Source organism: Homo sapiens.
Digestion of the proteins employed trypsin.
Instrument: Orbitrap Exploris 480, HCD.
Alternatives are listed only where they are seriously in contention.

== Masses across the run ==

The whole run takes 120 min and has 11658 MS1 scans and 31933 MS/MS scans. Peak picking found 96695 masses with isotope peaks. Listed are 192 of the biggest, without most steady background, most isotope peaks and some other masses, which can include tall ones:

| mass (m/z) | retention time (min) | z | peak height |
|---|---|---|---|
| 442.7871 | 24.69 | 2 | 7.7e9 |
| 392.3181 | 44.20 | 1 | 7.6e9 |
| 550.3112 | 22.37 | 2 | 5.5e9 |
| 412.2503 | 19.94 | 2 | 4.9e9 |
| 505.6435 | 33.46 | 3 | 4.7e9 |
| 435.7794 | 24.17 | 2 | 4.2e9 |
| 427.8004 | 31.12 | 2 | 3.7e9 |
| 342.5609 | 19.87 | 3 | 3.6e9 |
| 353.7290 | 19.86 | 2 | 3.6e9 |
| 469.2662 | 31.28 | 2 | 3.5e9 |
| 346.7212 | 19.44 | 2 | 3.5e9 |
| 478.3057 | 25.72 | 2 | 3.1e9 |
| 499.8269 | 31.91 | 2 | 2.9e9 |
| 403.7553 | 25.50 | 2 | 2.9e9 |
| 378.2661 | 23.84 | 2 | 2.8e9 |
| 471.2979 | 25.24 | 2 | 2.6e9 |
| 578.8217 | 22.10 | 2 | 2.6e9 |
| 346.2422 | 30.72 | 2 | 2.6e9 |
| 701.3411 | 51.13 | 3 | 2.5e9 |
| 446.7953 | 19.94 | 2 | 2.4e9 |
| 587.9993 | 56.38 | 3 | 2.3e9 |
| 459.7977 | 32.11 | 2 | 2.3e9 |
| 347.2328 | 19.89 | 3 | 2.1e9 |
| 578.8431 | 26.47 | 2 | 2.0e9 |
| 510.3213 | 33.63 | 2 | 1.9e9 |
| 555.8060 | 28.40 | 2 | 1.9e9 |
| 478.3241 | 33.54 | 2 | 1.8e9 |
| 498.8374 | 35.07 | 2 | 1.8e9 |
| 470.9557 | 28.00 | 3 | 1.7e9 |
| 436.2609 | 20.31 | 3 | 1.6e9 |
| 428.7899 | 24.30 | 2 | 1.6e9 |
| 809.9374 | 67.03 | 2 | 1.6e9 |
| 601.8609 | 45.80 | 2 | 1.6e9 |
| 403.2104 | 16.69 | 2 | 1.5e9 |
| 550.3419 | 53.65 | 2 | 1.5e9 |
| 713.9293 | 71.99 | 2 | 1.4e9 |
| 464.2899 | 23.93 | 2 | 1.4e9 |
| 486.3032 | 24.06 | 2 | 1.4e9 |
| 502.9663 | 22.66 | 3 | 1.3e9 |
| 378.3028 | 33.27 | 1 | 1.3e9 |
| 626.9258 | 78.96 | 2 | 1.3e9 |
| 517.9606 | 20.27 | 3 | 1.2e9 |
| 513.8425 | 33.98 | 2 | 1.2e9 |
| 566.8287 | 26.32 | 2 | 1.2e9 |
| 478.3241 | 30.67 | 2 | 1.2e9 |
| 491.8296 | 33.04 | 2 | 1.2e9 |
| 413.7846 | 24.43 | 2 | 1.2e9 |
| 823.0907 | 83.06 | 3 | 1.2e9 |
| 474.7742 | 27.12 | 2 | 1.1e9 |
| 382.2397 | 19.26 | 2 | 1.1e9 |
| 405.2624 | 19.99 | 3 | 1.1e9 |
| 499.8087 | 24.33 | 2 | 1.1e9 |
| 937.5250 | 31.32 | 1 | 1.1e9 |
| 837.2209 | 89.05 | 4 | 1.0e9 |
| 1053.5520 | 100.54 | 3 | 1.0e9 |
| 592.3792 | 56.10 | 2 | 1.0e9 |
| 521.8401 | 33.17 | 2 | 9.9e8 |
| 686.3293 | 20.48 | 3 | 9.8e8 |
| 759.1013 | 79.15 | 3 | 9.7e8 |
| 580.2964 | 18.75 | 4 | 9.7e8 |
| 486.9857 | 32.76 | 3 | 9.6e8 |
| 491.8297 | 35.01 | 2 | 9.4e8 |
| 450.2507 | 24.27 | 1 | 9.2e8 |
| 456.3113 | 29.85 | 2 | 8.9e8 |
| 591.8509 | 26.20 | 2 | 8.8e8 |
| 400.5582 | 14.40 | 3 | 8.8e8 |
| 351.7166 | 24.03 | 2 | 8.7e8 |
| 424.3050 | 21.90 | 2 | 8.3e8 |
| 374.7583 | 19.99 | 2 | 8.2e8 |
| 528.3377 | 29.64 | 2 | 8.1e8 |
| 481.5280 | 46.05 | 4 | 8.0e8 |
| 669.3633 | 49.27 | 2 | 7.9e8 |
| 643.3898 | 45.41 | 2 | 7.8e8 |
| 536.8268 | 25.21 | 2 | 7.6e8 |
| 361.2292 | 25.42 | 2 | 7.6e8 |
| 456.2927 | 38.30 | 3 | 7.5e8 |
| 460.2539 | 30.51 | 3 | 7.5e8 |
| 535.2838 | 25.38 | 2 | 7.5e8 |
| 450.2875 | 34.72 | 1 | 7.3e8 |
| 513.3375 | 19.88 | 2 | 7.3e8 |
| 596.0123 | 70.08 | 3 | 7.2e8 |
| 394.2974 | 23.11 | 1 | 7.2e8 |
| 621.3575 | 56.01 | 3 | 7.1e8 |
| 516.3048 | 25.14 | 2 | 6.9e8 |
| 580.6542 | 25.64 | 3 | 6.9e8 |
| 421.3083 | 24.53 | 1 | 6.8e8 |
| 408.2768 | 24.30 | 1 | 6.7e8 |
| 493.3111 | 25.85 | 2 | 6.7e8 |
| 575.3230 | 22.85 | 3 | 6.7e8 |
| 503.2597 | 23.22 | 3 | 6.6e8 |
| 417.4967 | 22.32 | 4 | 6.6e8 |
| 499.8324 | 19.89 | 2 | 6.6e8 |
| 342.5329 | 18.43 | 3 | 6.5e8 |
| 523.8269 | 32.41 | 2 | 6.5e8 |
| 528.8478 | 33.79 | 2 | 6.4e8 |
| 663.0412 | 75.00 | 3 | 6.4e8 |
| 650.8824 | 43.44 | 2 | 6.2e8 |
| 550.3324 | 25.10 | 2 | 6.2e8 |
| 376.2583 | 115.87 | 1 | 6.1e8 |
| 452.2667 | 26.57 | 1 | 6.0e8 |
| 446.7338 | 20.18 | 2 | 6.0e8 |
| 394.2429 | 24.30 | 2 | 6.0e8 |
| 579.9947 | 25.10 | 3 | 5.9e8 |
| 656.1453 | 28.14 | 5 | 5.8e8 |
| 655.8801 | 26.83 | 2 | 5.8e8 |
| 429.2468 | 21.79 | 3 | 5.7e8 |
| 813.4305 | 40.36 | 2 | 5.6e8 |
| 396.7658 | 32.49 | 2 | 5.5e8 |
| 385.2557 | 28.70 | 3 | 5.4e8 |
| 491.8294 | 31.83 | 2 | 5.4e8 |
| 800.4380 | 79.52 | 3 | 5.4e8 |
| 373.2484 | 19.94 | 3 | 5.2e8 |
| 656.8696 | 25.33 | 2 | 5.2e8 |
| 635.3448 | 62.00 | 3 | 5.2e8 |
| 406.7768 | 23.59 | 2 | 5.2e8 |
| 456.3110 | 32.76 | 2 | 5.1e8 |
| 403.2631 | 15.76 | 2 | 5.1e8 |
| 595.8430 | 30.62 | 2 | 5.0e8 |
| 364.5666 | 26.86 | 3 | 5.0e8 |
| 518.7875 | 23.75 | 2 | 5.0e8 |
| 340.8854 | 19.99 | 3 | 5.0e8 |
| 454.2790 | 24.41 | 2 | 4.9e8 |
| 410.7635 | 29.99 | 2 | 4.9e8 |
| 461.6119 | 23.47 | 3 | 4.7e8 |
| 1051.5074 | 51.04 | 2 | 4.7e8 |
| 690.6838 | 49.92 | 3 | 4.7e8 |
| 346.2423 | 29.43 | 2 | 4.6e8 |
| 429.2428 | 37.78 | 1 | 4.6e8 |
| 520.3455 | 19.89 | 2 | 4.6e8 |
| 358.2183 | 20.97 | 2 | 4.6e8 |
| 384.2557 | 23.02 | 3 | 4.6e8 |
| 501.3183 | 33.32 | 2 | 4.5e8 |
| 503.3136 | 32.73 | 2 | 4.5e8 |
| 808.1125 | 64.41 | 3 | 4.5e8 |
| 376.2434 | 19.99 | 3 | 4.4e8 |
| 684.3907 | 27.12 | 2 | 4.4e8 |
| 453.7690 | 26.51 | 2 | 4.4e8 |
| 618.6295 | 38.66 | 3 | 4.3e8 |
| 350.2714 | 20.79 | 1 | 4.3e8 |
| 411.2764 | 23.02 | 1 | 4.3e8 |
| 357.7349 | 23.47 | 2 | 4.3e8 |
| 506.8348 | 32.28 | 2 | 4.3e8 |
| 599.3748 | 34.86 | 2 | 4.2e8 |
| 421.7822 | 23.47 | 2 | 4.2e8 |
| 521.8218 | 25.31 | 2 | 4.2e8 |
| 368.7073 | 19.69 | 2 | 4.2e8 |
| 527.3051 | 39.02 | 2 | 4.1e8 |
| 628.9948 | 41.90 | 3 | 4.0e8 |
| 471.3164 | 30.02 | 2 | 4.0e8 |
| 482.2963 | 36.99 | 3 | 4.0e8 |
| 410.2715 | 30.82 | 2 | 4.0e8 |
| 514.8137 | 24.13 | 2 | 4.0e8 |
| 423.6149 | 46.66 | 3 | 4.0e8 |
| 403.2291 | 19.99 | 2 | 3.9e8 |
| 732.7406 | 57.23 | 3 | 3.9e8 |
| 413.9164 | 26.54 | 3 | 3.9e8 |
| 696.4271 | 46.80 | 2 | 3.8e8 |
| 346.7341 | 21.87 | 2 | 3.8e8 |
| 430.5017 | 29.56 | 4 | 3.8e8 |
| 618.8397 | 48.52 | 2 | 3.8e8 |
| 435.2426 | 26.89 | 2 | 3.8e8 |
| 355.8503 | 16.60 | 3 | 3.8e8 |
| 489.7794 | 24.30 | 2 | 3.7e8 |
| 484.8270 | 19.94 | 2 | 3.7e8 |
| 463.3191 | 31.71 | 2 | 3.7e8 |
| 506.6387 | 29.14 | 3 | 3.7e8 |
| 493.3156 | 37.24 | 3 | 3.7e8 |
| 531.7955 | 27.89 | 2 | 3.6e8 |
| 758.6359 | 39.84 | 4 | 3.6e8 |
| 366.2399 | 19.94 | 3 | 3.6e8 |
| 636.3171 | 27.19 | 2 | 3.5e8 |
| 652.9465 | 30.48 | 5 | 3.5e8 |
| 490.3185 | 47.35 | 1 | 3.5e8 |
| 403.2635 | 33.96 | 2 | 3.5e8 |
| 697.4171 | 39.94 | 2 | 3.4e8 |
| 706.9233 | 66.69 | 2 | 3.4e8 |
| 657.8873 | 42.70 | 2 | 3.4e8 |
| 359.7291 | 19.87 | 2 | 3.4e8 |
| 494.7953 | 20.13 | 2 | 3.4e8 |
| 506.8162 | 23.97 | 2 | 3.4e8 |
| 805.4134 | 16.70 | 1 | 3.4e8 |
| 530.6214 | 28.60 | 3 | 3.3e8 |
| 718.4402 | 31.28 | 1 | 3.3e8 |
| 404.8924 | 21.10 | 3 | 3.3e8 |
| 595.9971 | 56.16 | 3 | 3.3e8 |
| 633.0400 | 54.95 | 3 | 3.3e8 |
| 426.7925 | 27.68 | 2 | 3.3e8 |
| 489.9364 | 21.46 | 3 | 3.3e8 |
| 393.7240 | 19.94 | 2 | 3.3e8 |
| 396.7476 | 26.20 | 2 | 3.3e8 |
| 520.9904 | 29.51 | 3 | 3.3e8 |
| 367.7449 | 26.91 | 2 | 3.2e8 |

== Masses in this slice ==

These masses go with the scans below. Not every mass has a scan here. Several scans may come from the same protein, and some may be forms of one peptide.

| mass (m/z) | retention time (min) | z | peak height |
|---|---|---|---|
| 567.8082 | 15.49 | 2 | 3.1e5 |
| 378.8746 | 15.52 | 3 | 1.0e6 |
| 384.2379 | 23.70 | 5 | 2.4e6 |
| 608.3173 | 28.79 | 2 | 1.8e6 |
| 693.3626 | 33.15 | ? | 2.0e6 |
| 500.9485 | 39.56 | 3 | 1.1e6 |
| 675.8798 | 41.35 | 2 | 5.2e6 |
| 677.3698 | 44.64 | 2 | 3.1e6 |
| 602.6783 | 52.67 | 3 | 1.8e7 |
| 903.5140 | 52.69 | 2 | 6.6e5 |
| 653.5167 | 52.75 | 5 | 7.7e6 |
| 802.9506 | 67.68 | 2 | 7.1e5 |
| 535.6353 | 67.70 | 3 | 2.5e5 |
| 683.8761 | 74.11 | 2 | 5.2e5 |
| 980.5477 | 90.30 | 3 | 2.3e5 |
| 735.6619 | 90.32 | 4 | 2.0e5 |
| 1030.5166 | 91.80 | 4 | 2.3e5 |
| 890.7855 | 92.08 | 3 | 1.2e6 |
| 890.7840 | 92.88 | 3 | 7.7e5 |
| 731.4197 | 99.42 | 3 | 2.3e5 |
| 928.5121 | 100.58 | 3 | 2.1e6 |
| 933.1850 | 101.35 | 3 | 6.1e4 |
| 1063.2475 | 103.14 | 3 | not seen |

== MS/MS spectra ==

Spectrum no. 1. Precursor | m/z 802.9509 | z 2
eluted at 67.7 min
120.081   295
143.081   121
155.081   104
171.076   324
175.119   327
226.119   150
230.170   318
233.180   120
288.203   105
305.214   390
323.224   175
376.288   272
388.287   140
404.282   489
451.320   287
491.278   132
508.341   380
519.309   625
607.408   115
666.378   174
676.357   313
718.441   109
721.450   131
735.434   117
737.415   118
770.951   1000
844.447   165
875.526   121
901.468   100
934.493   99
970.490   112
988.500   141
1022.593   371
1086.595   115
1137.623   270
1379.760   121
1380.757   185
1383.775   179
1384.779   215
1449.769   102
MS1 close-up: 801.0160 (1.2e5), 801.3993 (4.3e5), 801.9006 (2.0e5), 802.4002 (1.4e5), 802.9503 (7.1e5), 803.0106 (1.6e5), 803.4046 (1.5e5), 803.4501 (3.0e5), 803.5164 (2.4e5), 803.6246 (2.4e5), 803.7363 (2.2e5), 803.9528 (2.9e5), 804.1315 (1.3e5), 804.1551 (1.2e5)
Sequence: (tmtpro)-VN(deam)FAM(ox)NVGK(tmtpro)
ID confidence: confident
Alternative assignments: none
Fragment matches:
120.081   295 immonium F
143.081   121 ?
155.081   104 ?
171.076   324 ?
175.119   327 ?
226.119   150 ?
230.170   318 ?
233.180   120 ?
288.203   105 ?
305.214   390 intact tag
323.224   175 ?
376.288   272 a(1)
388.287   140 ?
404.282   489 b(1)
451.320   287 y(1)
491.278   132 ?
508.341   380 y(2)
519.309   625 b(2)
607.408   115 y(3)
666.378   174 b(3)
676.357   313 ?
718.441   109 ?
721.450   131 y(4)
735.434   117 ?
737.415   118 b(4)
770.951   1000 p-CH4SO++
844.447   165 ?
875.526   121 y(6)-CH4SO
901.468   100 ?
934.493   99 b(6)-CH4SO
970.490   112 ?
988.500   141 ?
1022.593   371 y(7)-CH4SO
1086.595   115 y(7)
1137.623   270 y(8)-CH4SO
1379.760   121 ?
1380.757   185 ?
1383.775   179 ?
1384.779   215 ?
1449.769   102 ?

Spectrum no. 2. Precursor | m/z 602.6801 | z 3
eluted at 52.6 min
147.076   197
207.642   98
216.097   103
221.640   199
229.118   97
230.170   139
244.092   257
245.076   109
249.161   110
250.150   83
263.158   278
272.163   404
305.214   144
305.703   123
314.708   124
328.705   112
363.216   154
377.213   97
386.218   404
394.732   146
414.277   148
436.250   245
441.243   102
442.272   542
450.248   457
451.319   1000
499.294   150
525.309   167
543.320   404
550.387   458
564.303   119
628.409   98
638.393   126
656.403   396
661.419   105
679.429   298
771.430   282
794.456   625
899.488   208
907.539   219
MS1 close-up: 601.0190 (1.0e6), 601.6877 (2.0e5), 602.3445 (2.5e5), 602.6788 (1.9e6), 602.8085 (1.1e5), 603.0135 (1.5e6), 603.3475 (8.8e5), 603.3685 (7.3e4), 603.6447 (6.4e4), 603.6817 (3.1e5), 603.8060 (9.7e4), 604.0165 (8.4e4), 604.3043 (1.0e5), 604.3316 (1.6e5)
Sequence: (tmtpro)-HTLN(deam)QIDEVK(tmtpro)
ID confidence: confident
Alternative assignments: none
Fragment matches:
147.076   197 ?
207.642   98 ?
216.097   103 int N(deam)Q-CO
221.640   199 b(1)++
229.118   97 int LN(deam)
230.170   139 ?
244.092   257 int N(deam)Q
245.076   109 int DE
249.161   110 ?
250.150   83 ?
263.158   278 b(2)-H2O++
272.163   404 b(2)++
305.214   144 intact tag
305.703   123 ?
314.708   124 ?
328.705   112 b(3)++
363.216   154 ?
377.213   97 b(4)-H2O++
386.218   404 b(4)++
394.732   146 ?
414.277   148 a(1)
436.250   245 ?
441.243   102 b(5)-H2O++
442.272   542 b(1)
450.248   457 b(5)++
451.319   1000 y(1)
499.294   150 ?
525.309   167 b(2)-H2O
543.320   404 b(2)
550.387   458 y(2)
564.303   119 b(7)++
628.409   98 a(3)
638.393   126 b(3)-H2O
656.403   396 b(3)
661.419   105 y(3)-H2O
679.429   298 y(3)
771.430   282 b(4)
794.456   625 y(4)
899.488   208 b(5)
907.539   219 y(5)

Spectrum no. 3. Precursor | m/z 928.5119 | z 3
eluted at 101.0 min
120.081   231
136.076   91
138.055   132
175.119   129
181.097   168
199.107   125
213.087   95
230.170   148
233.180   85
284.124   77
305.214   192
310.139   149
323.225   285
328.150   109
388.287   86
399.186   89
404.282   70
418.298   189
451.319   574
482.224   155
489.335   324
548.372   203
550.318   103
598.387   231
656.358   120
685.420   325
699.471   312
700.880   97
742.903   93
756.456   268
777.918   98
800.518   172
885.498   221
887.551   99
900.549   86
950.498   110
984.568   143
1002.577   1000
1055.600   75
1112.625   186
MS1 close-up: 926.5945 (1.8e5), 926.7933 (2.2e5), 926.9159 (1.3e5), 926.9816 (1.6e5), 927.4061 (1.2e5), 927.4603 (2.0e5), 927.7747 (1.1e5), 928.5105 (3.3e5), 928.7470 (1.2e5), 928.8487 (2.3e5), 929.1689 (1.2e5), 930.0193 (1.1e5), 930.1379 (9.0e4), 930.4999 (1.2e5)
Sequence: (tmtpro)-LAPITSDPTEATAVGAVEASFK(tmtpro)
ID confidence: confident
Alternative assignments: none
Fragment matches:
120.081   231 immonium F
136.076   91 ?
138.055   132 ?
175.119   129 ?
181.097   168 int PT-H2O
199.107   125 int PT
213.087   95 int DP
230.170   148 ?
233.180   85 ?
284.124   77 ?
305.214   192 intact tag
310.139   149 int PTE-H2O
323.225   285 ?
328.150   109 int PTE
388.287   86 ?
399.186   89 int PTEA
404.282   70 ?
418.298   189 b(1)
451.319   574 y(1)
482.224   155 ?
489.335   324 b(2)
548.372   203 ?
550.318   103 ?
598.387   231 y(2)
656.358   120 ?
685.420   325 y(3)
699.471   312 b(4)
700.880   97 ?
742.903   93 ?
756.456   268 y(4)
777.918   98 ?
800.518   172 b(5)
885.498   221 y(5)
887.551   99 b(6)
900.549   86 ?
950.498   110 ?
984.568   143 y(6)
1002.577   1000 b(7)
1055.600   75 y(7)
1112.625   186 y(8)

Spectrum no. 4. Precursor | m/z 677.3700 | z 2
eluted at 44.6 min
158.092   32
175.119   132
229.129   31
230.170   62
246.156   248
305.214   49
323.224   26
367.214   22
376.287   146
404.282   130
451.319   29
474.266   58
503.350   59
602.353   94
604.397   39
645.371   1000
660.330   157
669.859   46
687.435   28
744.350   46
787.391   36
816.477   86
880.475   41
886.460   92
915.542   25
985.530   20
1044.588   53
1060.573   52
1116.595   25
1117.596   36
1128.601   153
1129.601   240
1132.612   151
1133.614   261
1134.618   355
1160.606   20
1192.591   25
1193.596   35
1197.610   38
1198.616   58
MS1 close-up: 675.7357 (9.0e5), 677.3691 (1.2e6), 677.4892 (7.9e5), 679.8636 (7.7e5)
Sequence: (tmtpro)-VVTM(ox)EVEAR
ID confidence: confident
Alternative assignments: none
Fragment matches:
158.092   32 y(1)-NH3
175.119   132 y(1)
229.129   31 y(2)-NH3
230.170   62 ?
246.156   248 y(2)
305.214   49 intact tag
323.224   26 ?
367.214   22 ?
376.287   146 a(1)
404.282   130 b(1)
451.319   29 ?
474.266   58 y(4)
503.350   59 b(2)
602.353   94 ?
604.397   39 b(3)
645.371   1000 p-CH4SO++
660.330   157 ?
669.859   46 ?
687.435   28 b(4)-CH4SO
744.350   46 ?
787.391   36 y(7)-CH4SO
816.477   86 b(5)-CH4SO
880.475   41 b(5)
886.460   92 y(8)-CH4SO
915.542   25 b(6)-CH4SO
985.530   20 ?
1044.588   53 b(7)-CH4SO
1060.573   52 ?
1116.595   25 ?
1117.596   36 ?
1128.601   153 ?
1129.601   240 ?
1132.612   151 ?
1133.614   261 ?
1134.618   355 ?
1160.606   20 ?
1192.591   25 ?
1193.596   35 ?
1197.610   38 ?
1198.616   58 ?

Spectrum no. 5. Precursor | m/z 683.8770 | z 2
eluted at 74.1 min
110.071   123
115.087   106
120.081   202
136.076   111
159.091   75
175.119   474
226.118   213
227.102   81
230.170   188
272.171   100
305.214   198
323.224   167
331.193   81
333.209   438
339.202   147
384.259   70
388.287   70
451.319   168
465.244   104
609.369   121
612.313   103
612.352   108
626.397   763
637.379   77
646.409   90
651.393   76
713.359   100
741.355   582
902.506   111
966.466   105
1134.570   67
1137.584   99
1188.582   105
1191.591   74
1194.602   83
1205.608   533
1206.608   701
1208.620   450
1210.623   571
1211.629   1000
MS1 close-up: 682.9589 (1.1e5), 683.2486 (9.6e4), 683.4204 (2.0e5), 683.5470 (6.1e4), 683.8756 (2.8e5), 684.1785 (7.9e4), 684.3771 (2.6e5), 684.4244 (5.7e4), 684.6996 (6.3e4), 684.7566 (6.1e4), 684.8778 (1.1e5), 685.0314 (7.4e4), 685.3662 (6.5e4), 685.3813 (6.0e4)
Sequence: (tmtpro)-C(cam)FEPQLLR
ID confidence: confident
Alternative assignments: none
Fragment matches:
110.071   123 ?
115.087   106 ?
120.081   202 immonium F
136.076   111 ?
159.091   75 ?
175.119   474 y(1)
226.118   213 ?
227.102   81 ?
230.170   188 ?
272.171   100 ?
305.214   198 intact tag
323.224   167 ?
331.193   81 ?
333.209   438 ?
339.202   147 int PQL
384.259   70 y(3)-NH3
388.287   70 ?
451.319   168 ?
465.244   104 b(1)
609.369   121 y(5)-NH3
612.313   103 b(2)
612.352   108 ?
626.397   763 y(5)
637.379   77 ?
646.409   90 ?
651.393   76 ?
713.359   100 a(3)
741.355   582 b(3)
902.506   111 y(7)
966.466   105 b(5)
1134.570   67 ?
1137.584   99 ?
1188.582   105 ?
1191.591   74 ?
1194.602   83 ?
1205.608   533 ?
1206.608   701 ?
1208.620   450 ?
1210.623   571 ?
1211.629   1000 ?

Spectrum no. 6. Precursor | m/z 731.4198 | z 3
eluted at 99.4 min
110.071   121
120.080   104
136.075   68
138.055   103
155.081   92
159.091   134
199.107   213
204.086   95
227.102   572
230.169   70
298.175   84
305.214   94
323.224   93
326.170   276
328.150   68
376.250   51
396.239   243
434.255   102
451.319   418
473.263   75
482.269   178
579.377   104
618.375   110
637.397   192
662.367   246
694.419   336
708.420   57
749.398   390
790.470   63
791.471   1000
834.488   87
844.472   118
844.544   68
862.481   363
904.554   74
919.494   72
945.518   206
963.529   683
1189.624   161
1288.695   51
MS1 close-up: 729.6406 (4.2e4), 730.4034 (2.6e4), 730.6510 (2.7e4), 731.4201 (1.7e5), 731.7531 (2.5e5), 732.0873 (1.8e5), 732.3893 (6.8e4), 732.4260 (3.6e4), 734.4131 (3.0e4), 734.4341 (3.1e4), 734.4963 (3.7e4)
Sequence: (tmtpro)-ELDSITPEVLPGWK(tmtpro)
ID confidence: confident
Alternative assignments: none
Fragment matches:
110.071   121 ?
120.080   104 ?
136.075   68 ?
138.055   103 ?
155.081   92 int PG
159.091   134 immonium W
199.107   213 int TP
204.086   95 ?
227.102   572 int PE
230.169   70 ?
298.175   84 ?
305.214   94 intact tag
323.224   93 ?
326.170   276 int PEV
328.150   68 int TPE
376.250   51 ?
396.239   243 y(4)++
434.255   102 b(1)
451.319   418 y(1)
473.263   75 ?
482.269   178 ?
579.377   104 ?
618.375   110 ?
637.397   192 y(2)
662.367   246 b(3)
694.419   336 y(3)
708.420   57 ?
749.398   390 b(4)
790.470   63 ?
791.471   1000 y(4)
834.488   87 a(5)
844.472   118 b(5)-H2O
844.544   68 ?
862.481   363 b(5)
904.554   74 y(5)
919.494   72 ?
945.518   206 b(6)-H2O
963.529   683 b(6)
1189.624   161 b(8)
1288.695   51 b(9)

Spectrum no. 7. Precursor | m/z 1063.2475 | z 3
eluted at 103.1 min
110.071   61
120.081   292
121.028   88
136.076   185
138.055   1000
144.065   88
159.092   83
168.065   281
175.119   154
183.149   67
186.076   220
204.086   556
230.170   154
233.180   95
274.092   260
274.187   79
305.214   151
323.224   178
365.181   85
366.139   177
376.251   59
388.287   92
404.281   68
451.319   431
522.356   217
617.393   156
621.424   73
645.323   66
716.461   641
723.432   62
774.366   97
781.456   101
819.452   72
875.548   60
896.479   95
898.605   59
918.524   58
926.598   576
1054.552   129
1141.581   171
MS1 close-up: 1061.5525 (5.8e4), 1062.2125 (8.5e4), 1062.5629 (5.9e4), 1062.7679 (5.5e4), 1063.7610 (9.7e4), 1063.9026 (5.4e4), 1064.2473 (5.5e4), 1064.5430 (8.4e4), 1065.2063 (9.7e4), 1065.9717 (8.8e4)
Sequence: (tmtpro)-AQLVPLPPSTYVEFTVSGTDC(cam)VAK(tmtpro)
ID confidence: probable
Alternative assignments: none
Fragment matches:
110.071   61 ?
120.081   292 immonium F
121.028   88 ?
136.076   185 immonium Y
138.055   1000 ?
144.065   88 ?
159.092   83 ?
168.065   281 ?
175.119   154 ?
183.149   67 ?
186.076   220 ?
204.086   556 ?
230.170   154 ?
233.180   95 ?
274.092   260 ?
274.187   79 ?
305.214   151 intact tag
323.224   178 ?
365.181   85 ?
366.139   177 ?
376.251   59 b(1)
388.287   92 ?
404.281   68 ?
451.319   431 y(1)
522.356   217 y(2)
617.393   156 b(3)
621.424   73 y(3)
645.323   66 int PPSTYV
716.461   641 b(4)
723.432   62 ?
774.366   97 ?
781.456   101 y(4)
819.452   72 ?
875.548   60 ?
896.479   95 y(5)
898.605   59 a(6)
918.524   58 ?
926.598   576 b(6)
1054.552   129 y(7)
1141.581   171 y(8)

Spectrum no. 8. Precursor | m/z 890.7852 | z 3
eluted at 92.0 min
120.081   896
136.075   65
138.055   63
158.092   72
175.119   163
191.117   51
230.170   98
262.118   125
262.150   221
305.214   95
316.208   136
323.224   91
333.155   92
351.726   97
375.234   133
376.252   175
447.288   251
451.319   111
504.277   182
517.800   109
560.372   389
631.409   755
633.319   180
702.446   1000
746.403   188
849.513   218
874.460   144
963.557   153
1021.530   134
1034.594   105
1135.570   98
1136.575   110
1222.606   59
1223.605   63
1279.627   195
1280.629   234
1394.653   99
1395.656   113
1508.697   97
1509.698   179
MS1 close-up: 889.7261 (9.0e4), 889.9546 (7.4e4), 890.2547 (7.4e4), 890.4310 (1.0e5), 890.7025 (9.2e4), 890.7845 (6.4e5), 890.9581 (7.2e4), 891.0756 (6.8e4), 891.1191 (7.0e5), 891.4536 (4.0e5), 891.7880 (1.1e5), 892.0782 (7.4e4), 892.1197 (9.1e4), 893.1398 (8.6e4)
Sequence: (tmtpro)-AALAAFNAQNN(deam)GSNFQLEEISR
ID confidence: confident
Alternative assignments: none
Fragment matches:
120.081   896 immonium F
136.075   65 ?
138.055   63 ?
158.092   72 y(1)-NH3
175.119   163 y(1)
191.117   51 ?
230.170   98 ?
262.118   125 int FN
262.150   221 y(2)
305.214   95 intact tag
316.208   136 ?
323.224   91 ?
333.155   92 int AFN
351.726   97 ?
375.234   133 y(3)
376.252   175 b(1)
447.288   251 b(2)
451.319   111 ?
504.277   182 y(4)
517.800   109 ?
560.372   389 b(3)
631.409   755 b(4)
633.319   180 y(5)
702.446   1000 b(5)
746.403   188 y(6)
849.513   218 b(6)
874.460   144 y(7)
963.557   153 b(7)
1021.530   134 y(8)
1034.594   105 b(8)
1135.570   98 y(9)
1136.575   110 y(9) M+1
1222.606   59 y(10)
1223.605   63 y(10) M+1
1279.627   195 y(11)
1280.629   234 y(11) M+1
1394.653   99 y(12)
1395.656   113 y(12) M+1
1508.697   97 y(13)
1509.698   179 ?

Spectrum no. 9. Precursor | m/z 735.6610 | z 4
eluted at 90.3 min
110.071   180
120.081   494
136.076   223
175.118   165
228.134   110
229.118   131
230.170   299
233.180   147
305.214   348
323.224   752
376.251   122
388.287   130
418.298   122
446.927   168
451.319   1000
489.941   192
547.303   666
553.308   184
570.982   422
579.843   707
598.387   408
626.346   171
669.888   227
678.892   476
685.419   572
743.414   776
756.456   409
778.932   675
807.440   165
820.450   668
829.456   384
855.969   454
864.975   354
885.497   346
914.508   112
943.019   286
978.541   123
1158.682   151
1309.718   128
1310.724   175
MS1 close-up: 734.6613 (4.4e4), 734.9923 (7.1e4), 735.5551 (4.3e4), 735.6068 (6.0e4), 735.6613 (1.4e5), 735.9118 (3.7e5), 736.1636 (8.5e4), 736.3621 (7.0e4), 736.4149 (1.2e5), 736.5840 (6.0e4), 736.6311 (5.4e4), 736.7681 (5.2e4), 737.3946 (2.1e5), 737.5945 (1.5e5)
Against scan 3, this peptide measures about 156.10 Da heavier. Shared peaks include scan 3's y(1), y(2), y(3), y(4) and y(5). Shifted by that mass: scan 3's b(7) to 1158.682 (b(8) here).
Sequence: (tmtpro)-RLAPITSDPTEATAVGAVEASFK(tmtpro)
ID confidence: confident
Alternative assignments: none
Fragment matches:
110.071   180 ?
120.081   494 immonium F
136.076   223 ?
175.118   165 ?
228.134   110 int AVG
229.118   131 int VE
230.170   299 ?
233.180   147 ?
305.214   348 intact tag
323.224   752 b(3)++
376.251   122 ?
388.287   130 ?
418.298   122 ?
446.927   168 ?
451.319   1000 y(1)
489.941   192 ?
547.303   666 ?
553.308   184 ?
570.982   422 ?
579.843   707 b(8)++
598.387   408 y(2)
626.346   171 ?
669.888   227 b(10)-H2O++
678.892   476 b(10)++
685.419   572 y(3)
743.414   776 b(11)++
756.456   409 y(4)
778.932   675 b(12)++
807.440   165 ?
820.450   668 b(13)-H2O++
829.456   384 b(13)++
855.969   454 b(14)-H2O++
864.975   354 b(14)++
885.497   346 y(5)
914.508   112 b(15)++
943.019   286 b(16)++
978.541   123 b(17)++
1158.682   151 b(8)
1309.718   128 ?
1310.724   175 ?

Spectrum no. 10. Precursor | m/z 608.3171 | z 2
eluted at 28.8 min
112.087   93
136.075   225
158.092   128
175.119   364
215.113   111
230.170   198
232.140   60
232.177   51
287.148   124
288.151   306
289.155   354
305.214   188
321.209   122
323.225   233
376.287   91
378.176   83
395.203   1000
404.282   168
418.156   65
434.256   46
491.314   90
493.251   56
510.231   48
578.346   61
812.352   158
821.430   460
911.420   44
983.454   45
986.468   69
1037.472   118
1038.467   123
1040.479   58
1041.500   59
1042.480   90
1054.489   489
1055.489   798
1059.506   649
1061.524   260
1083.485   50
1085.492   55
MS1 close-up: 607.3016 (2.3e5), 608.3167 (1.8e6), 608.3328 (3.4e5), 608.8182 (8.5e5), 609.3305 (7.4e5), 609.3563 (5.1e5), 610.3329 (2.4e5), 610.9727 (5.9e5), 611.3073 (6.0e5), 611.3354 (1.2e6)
Sequence: (tmtpro)-VSSQDYGR
ID confidence: confident
Alternative assignments: none
Fragment matches:
112.087   93 immonium R-NH3
136.075   225 immonium Y
158.092   128 y(1)-NH3
175.119   364 y(1)
215.113   111 y(2)-NH3
230.170   198 ?
232.140   60 y(2)
232.177   51 ?
287.148   124 ?
288.151   306 ?
289.155   354 ?
305.214   188 intact tag
321.209   122 ?
323.225   233 ?
376.287   91 a(1)
378.176   83 y(3)-NH3
395.203   1000 y(3)
404.282   168 b(1)
418.156   65 int SSQD
434.256   46 ?
491.314   90 b(2)
493.251   56 ?
510.231   48 y(4)
578.346   61 b(3)
812.352   158 y(7)
821.430   460 b(5)
911.420   44 ?
983.454   45 ?
986.468   69 ?
1037.472   118 ?
1038.467   123 ?
1040.479   58 ?
1041.500   59 ?
1042.480   90 ?
1054.489   489 ?
1055.489   798 ?
1059.506   649 ?
1061.524   260 ?
1083.485   50 ?
1085.492   55 ?

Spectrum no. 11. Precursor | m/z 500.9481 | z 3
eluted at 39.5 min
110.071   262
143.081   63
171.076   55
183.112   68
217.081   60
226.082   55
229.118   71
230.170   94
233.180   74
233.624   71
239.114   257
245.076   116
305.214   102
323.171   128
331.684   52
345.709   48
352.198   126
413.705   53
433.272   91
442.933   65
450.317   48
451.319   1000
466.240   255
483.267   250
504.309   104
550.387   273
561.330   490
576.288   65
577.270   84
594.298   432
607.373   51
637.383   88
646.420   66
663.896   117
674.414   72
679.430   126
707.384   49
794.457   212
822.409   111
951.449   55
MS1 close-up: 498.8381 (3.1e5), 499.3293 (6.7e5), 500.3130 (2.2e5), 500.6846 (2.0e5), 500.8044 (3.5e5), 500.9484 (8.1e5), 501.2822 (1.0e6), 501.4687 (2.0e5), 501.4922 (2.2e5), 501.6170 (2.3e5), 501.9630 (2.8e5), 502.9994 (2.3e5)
Compared with scan 2, the neutral mass is about 305.20 Da lighter. Shared peaks include that scan's y(1), y(2), y(3) and y(4). Shifted by that mass, divided by the ion's charge: that scan's b(4) to 466.240, b(4)++ to 233.624, b(5) to 594.298.
Sequence: HTLNQIDEVK(tmtpro)
ID confidence: confident
Alternative assignments: none
Fragment matches:
110.071   262 immonium H
143.081   63 ?
171.076   55 ?
183.112   68 ?
217.081   60 int DE-CO
226.082   55 ?
229.118   71 int ID
230.170   94 ?
233.180   74 ?
233.624   71 b(4)++
239.114   257 b(2)
245.076   116 int DE
305.214   102 intact tag
323.171   128 ?
331.684   52 ?
345.709   48 ?
352.198   126 b(3)
413.705   53 ?
433.272   91 ?
442.933   65 ?
450.317   48 ?
451.319   1000 y(1)
466.240   255 b(4)
483.267   250 ?
504.309   104 ?
550.387   273 y(2)
561.330   490 ?
576.288   65 b(5)-H2O
577.270   84 b(5)-NH3
594.298   432 b(5)
607.373   51 ?
637.383   88 ?
646.420   66 ?
663.896   117 ?
674.414   72 ?
679.430   126 y(3)
707.384   49 b(6)
794.457   212 y(4)
822.409   111 b(7)
951.449   55 b(8)

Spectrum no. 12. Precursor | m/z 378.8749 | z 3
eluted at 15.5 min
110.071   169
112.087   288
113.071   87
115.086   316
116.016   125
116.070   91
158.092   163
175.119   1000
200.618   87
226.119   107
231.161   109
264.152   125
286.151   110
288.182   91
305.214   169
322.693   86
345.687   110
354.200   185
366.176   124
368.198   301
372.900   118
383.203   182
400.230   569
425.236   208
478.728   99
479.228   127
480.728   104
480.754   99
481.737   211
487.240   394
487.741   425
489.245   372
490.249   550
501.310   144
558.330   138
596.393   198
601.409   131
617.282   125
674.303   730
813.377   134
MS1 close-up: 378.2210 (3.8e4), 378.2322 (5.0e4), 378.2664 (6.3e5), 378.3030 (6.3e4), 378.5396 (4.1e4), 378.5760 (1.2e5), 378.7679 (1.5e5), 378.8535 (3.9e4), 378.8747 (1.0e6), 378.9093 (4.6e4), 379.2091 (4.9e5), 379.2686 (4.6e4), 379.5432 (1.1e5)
Sequence: (tmtpro)-RGGC(cam)PQR
ID confidence: confident
Alternative assignments: none
Fragment matches:
110.071   169 ?
112.087   288 immonium R-NH3
113.071   87 ?
115.086   316 ?
116.016   125 ?
116.070   91 ?
158.092   163 y(1)-NH3
175.119   1000 y(1)
200.618   87 y(3)++
226.119   107 int PQ
231.161   109 b(1)++
264.152   125 ?
286.151   110 y(2)-NH3
288.182   91 b(3)++
305.214   169 intact tag
322.693   86 ?
345.687   110 ?
354.200   185 ?
366.176   124 ?
368.198   301 b(4)++
372.900   118 ?
383.203   182 y(3)-NH3
400.230   569 y(3)
425.236   208 ?
478.728   99 ?
479.228   127 ?
480.728   104 ?
480.754   99 b(6)++
481.737   211 ?
487.240   394 ?
487.741   425 ?
489.245   372 ?
490.249   550 ?
501.310   144 b(2)-NH3
558.330   138 b(3)-NH3
596.393   198 ?
601.409   131 ?
617.282   125 y(5)
674.303   730 y(6)
813.377   134 ?

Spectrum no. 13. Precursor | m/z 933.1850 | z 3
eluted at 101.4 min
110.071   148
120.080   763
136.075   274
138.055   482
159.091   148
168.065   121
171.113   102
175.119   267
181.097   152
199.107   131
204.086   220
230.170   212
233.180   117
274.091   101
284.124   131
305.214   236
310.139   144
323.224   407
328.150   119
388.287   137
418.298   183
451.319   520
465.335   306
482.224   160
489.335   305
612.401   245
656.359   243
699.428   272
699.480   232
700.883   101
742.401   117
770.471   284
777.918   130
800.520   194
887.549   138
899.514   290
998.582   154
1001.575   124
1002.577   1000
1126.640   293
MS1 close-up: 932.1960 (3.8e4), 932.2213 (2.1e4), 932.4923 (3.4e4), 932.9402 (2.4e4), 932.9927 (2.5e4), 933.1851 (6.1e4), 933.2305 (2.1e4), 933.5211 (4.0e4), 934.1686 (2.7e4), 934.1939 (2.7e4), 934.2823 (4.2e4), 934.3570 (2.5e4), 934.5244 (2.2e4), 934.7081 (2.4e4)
Sequence: none found

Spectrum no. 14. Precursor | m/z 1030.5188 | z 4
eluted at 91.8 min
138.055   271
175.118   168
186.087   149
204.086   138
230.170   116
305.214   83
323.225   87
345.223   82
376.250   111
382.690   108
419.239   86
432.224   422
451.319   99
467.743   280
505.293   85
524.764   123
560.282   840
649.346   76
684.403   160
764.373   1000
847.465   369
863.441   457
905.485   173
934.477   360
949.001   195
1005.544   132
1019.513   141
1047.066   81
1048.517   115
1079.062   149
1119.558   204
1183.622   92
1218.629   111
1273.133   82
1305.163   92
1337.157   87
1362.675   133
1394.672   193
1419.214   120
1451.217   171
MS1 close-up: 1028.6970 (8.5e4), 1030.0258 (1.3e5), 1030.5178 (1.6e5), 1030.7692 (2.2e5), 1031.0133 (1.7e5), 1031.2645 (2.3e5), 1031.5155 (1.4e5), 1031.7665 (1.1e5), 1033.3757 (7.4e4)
Sequence: (tmtpro)-AEGSDVANAVLDGADC(cam)IM(ox)LSGETAK(tmtpro)GDYPLEAVR
ID confidence: confident
Alternative assignments: none
Fragment matches:
138.055   271 ?
175.118   168 y(1)
186.087   149 int AN
204.086   138 ?
230.170   116 ?
305.214   83 intact tag
323.225   87 ?
345.223   82 y(3)
376.250   111 b(1)
382.690   108 ?
419.239   86 ?
432.224   422 ?
451.319   99 ?
467.743   280 ?
505.293   85 b(2)
524.764   123 ?
560.282   840 ?
649.346   76 b(4)
684.403   160 y(6)
764.373   1000 b(5)
847.465   369 y(7)
863.441   457 b(6)
905.485   173 y(14)++
934.477   360 b(7)
949.001   195 y(15)++
1005.544   132 y(16)++
1019.513   141 y(9)
1047.066   81 y(17)-CH4SO++
1048.517   115 b(8)
1079.062   149 y(17)++
1119.558   204 b(9)
1183.622   92 ?
1218.629   111 b(10)
1273.133   82 y(20)++
1305.163   92 y(22)-CH4SO++
1337.157   87 y(22)++
1362.675   133 y(23)-CH4SO++
1394.672   193 y(23)++
1419.214   120 y(24)-CH4SO++
1451.217   171 y(24)++

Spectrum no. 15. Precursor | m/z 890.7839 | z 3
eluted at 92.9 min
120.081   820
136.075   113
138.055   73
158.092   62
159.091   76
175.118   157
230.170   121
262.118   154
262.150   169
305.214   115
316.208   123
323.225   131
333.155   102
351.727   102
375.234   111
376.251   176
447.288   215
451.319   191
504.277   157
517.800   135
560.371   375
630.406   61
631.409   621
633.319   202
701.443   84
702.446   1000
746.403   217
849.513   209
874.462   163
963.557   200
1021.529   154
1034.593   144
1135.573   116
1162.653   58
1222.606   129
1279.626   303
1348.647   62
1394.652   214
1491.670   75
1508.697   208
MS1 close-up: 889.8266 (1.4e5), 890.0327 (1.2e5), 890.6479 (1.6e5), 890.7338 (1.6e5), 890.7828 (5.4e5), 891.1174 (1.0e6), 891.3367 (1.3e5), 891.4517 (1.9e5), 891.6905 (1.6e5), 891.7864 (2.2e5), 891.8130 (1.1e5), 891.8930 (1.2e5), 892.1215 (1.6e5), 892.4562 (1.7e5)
Same precursor as scan 8. Shared peaks include that scan's y(6), y(7), y(8), y(9), y(10), y(11), y(12) and y(13).
Sequence: (tmtpro)-AALAAFNAQNN(deam)GSNFQLEEISR
ID confidence: confident
Alternative assignments: none
Fragment matches:
120.081   820 immonium F
136.075   113 ?
138.055   73 ?
158.092   62 y(1)-NH3
159.091   76 ?
175.118   157 y(1)
230.170   121 ?
262.118   154 int FN
262.150   169 y(2)
305.214   115 intact tag
316.208   123 ?
323.225   131 ?
333.155   102 int AFN
351.727   102 ?
375.234   111 y(3)
376.251   176 b(1)
447.288   215 b(2)
451.319   191 ?
504.277   157 y(4)
517.800   135 ?
560.371   375 b(3)
630.406   61 ?
631.409   621 b(4)
633.319   202 y(5)
701.443   84 ?
702.446   1000 b(5)
746.403   217 y(6)
849.513   209 b(6)
874.462   163 y(7)
963.557   200 b(7)
1021.529   154 y(8)
1034.593   144 b(8)
1135.573   116 y(9)
1162.653   58 b(9)
1222.606   129 y(10)
1279.626   303 y(11)
1348.647   62 ?
1394.652   214 y(12)
1491.670   75 y(13)-NH3
1508.697   208 y(13)

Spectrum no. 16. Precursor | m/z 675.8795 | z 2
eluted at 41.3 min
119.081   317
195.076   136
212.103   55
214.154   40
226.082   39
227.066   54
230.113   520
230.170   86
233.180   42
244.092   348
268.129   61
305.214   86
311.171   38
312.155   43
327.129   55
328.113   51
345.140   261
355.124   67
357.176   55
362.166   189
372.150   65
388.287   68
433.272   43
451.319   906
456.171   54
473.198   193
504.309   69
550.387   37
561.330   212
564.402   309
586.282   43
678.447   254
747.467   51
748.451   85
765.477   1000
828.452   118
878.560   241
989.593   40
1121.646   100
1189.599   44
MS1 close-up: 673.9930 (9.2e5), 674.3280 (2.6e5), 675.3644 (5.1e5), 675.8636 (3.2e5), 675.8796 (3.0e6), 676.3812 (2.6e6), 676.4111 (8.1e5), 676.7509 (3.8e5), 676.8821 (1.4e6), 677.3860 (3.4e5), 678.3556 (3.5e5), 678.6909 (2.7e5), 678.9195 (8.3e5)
Sequence: TQDQISNIK(tmtpro)
ID confidence: confident
Alternative assignments: none
Fragment matches:
119.081   317 ?
195.076   136 ?
212.103   55 b(2)-H2O
214.154   40 ?
226.082   39 ?
227.066   54 ?
230.113   520 b(2)
230.170   86 ?
233.180   42 ?
244.092   348 int QD
268.129   61 ?
305.214   86 intact tag
311.171   38 ?
312.155   43 ?
327.129   55 b(3)-H2O
328.113   51 b(3)-NH3
345.140   261 b(3)
355.124   67 ?
357.176   55 int DQI
362.166   189 ?
372.150   65 int QDQ
388.287   68 ?
433.272   43 ?
451.319   906 y(1)
456.171   54 b(4)-NH3
473.198   193 b(4)
504.309   69 ?
550.387   37 ?
561.330   212 y(7)++
564.402   309 y(2)
586.282   43 b(5)
678.447   254 y(3)
747.467   51 y(4)-H2O
748.451   85 y(4)-NH3
765.477   1000 y(4)
828.452   118 ?
878.560   241 y(5)
989.593   40 y(6)-NH3
1121.646   100 y(7)
1189.599   44 ?

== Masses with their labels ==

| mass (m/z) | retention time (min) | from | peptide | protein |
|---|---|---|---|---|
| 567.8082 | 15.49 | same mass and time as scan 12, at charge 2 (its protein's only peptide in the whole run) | (tmtpro)-RGGC(cam)PQR | EGFL7 (rests on one peptide) |
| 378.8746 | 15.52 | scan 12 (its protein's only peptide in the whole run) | (tmtpro)-RGGC(cam)PQR | EGFL7 (rests on one peptide) |
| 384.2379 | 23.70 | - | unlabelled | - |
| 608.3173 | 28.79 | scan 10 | (tmtpro)-VSSQDYGR | SPTA1 |
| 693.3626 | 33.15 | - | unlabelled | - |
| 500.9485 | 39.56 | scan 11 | HTLNQIDEVK(tmtpro) | AHSG |
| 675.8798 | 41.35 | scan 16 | TQDQISNIK(tmtpro) | LASP1 |
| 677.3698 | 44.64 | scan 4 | (tmtpro)-VVTM(ox)EVEAR | CPNE1 |
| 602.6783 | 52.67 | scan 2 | (tmtpro)-HTLN(deam)QIDEVK(tmtpro) | AHSG |
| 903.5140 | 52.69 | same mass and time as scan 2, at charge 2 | (tmtpro)-HTLN(deam)QIDEVK(tmtpro) | AHSG |
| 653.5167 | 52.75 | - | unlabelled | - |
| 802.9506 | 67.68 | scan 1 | (tmtpro)-VN(deam)FAM(ox)NVGK(tmtpro) | PKM |
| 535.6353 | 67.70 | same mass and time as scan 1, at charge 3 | (tmtpro)-VN(deam)FAM(ox)NVGK(tmtpro) | PKM |
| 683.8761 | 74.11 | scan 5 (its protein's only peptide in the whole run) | (tmtpro)-C(cam)FEPQLLR | F12 (rests on one peptide) |
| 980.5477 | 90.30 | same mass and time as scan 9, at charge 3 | (tmtpro)-RLAPITSDPTEATAVGAVEASFK(tmtpro) | PKM |
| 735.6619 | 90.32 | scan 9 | (tmtpro)-RLAPITSDPTEATAVGAVEASFK(tmtpro) | PKM |
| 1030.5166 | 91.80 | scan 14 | (tmtpro)-AEGSDVANAVLDGADC(cam)IM(ox)LSGETAK(tmtpro)GDYPLEAVR | PKM |
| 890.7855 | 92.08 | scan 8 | (tmtpro)-AALAAFNAQNN(deam)GSNFQLEEISR | AHSG |
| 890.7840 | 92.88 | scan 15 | (tmtpro)-AALAAFNAQNN(deam)GSNFQLEEISR | AHSG |
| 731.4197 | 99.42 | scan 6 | (tmtpro)-ELDSITPEVLPGWK(tmtpro) | IMMT |
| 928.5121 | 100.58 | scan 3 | (tmtpro)-LAPITSDPTEATAVGAVEASFK(tmtpro) | PKM |
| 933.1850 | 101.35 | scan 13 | unlabelled | - |
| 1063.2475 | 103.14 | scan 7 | (tmtpro)-AQLVPLPPSTYVEFTVSGTDC(cam)VAK(tmtpro) | AHSG |

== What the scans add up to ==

- Scans 1, 3, 9 and 14: 4 peptides of Pyruvate kinase PKM (PKM, P14618). These scans cover residues 343-376, 400-422 and 490-498 of its 531 residues.
- Scans 2, 7, 8, 11 and 15: 3 peptides of Alpha-2-HS-glycoprotein (AHSG, P02765). These scans cover residues 58-67 and 166-211 of its 367 residues.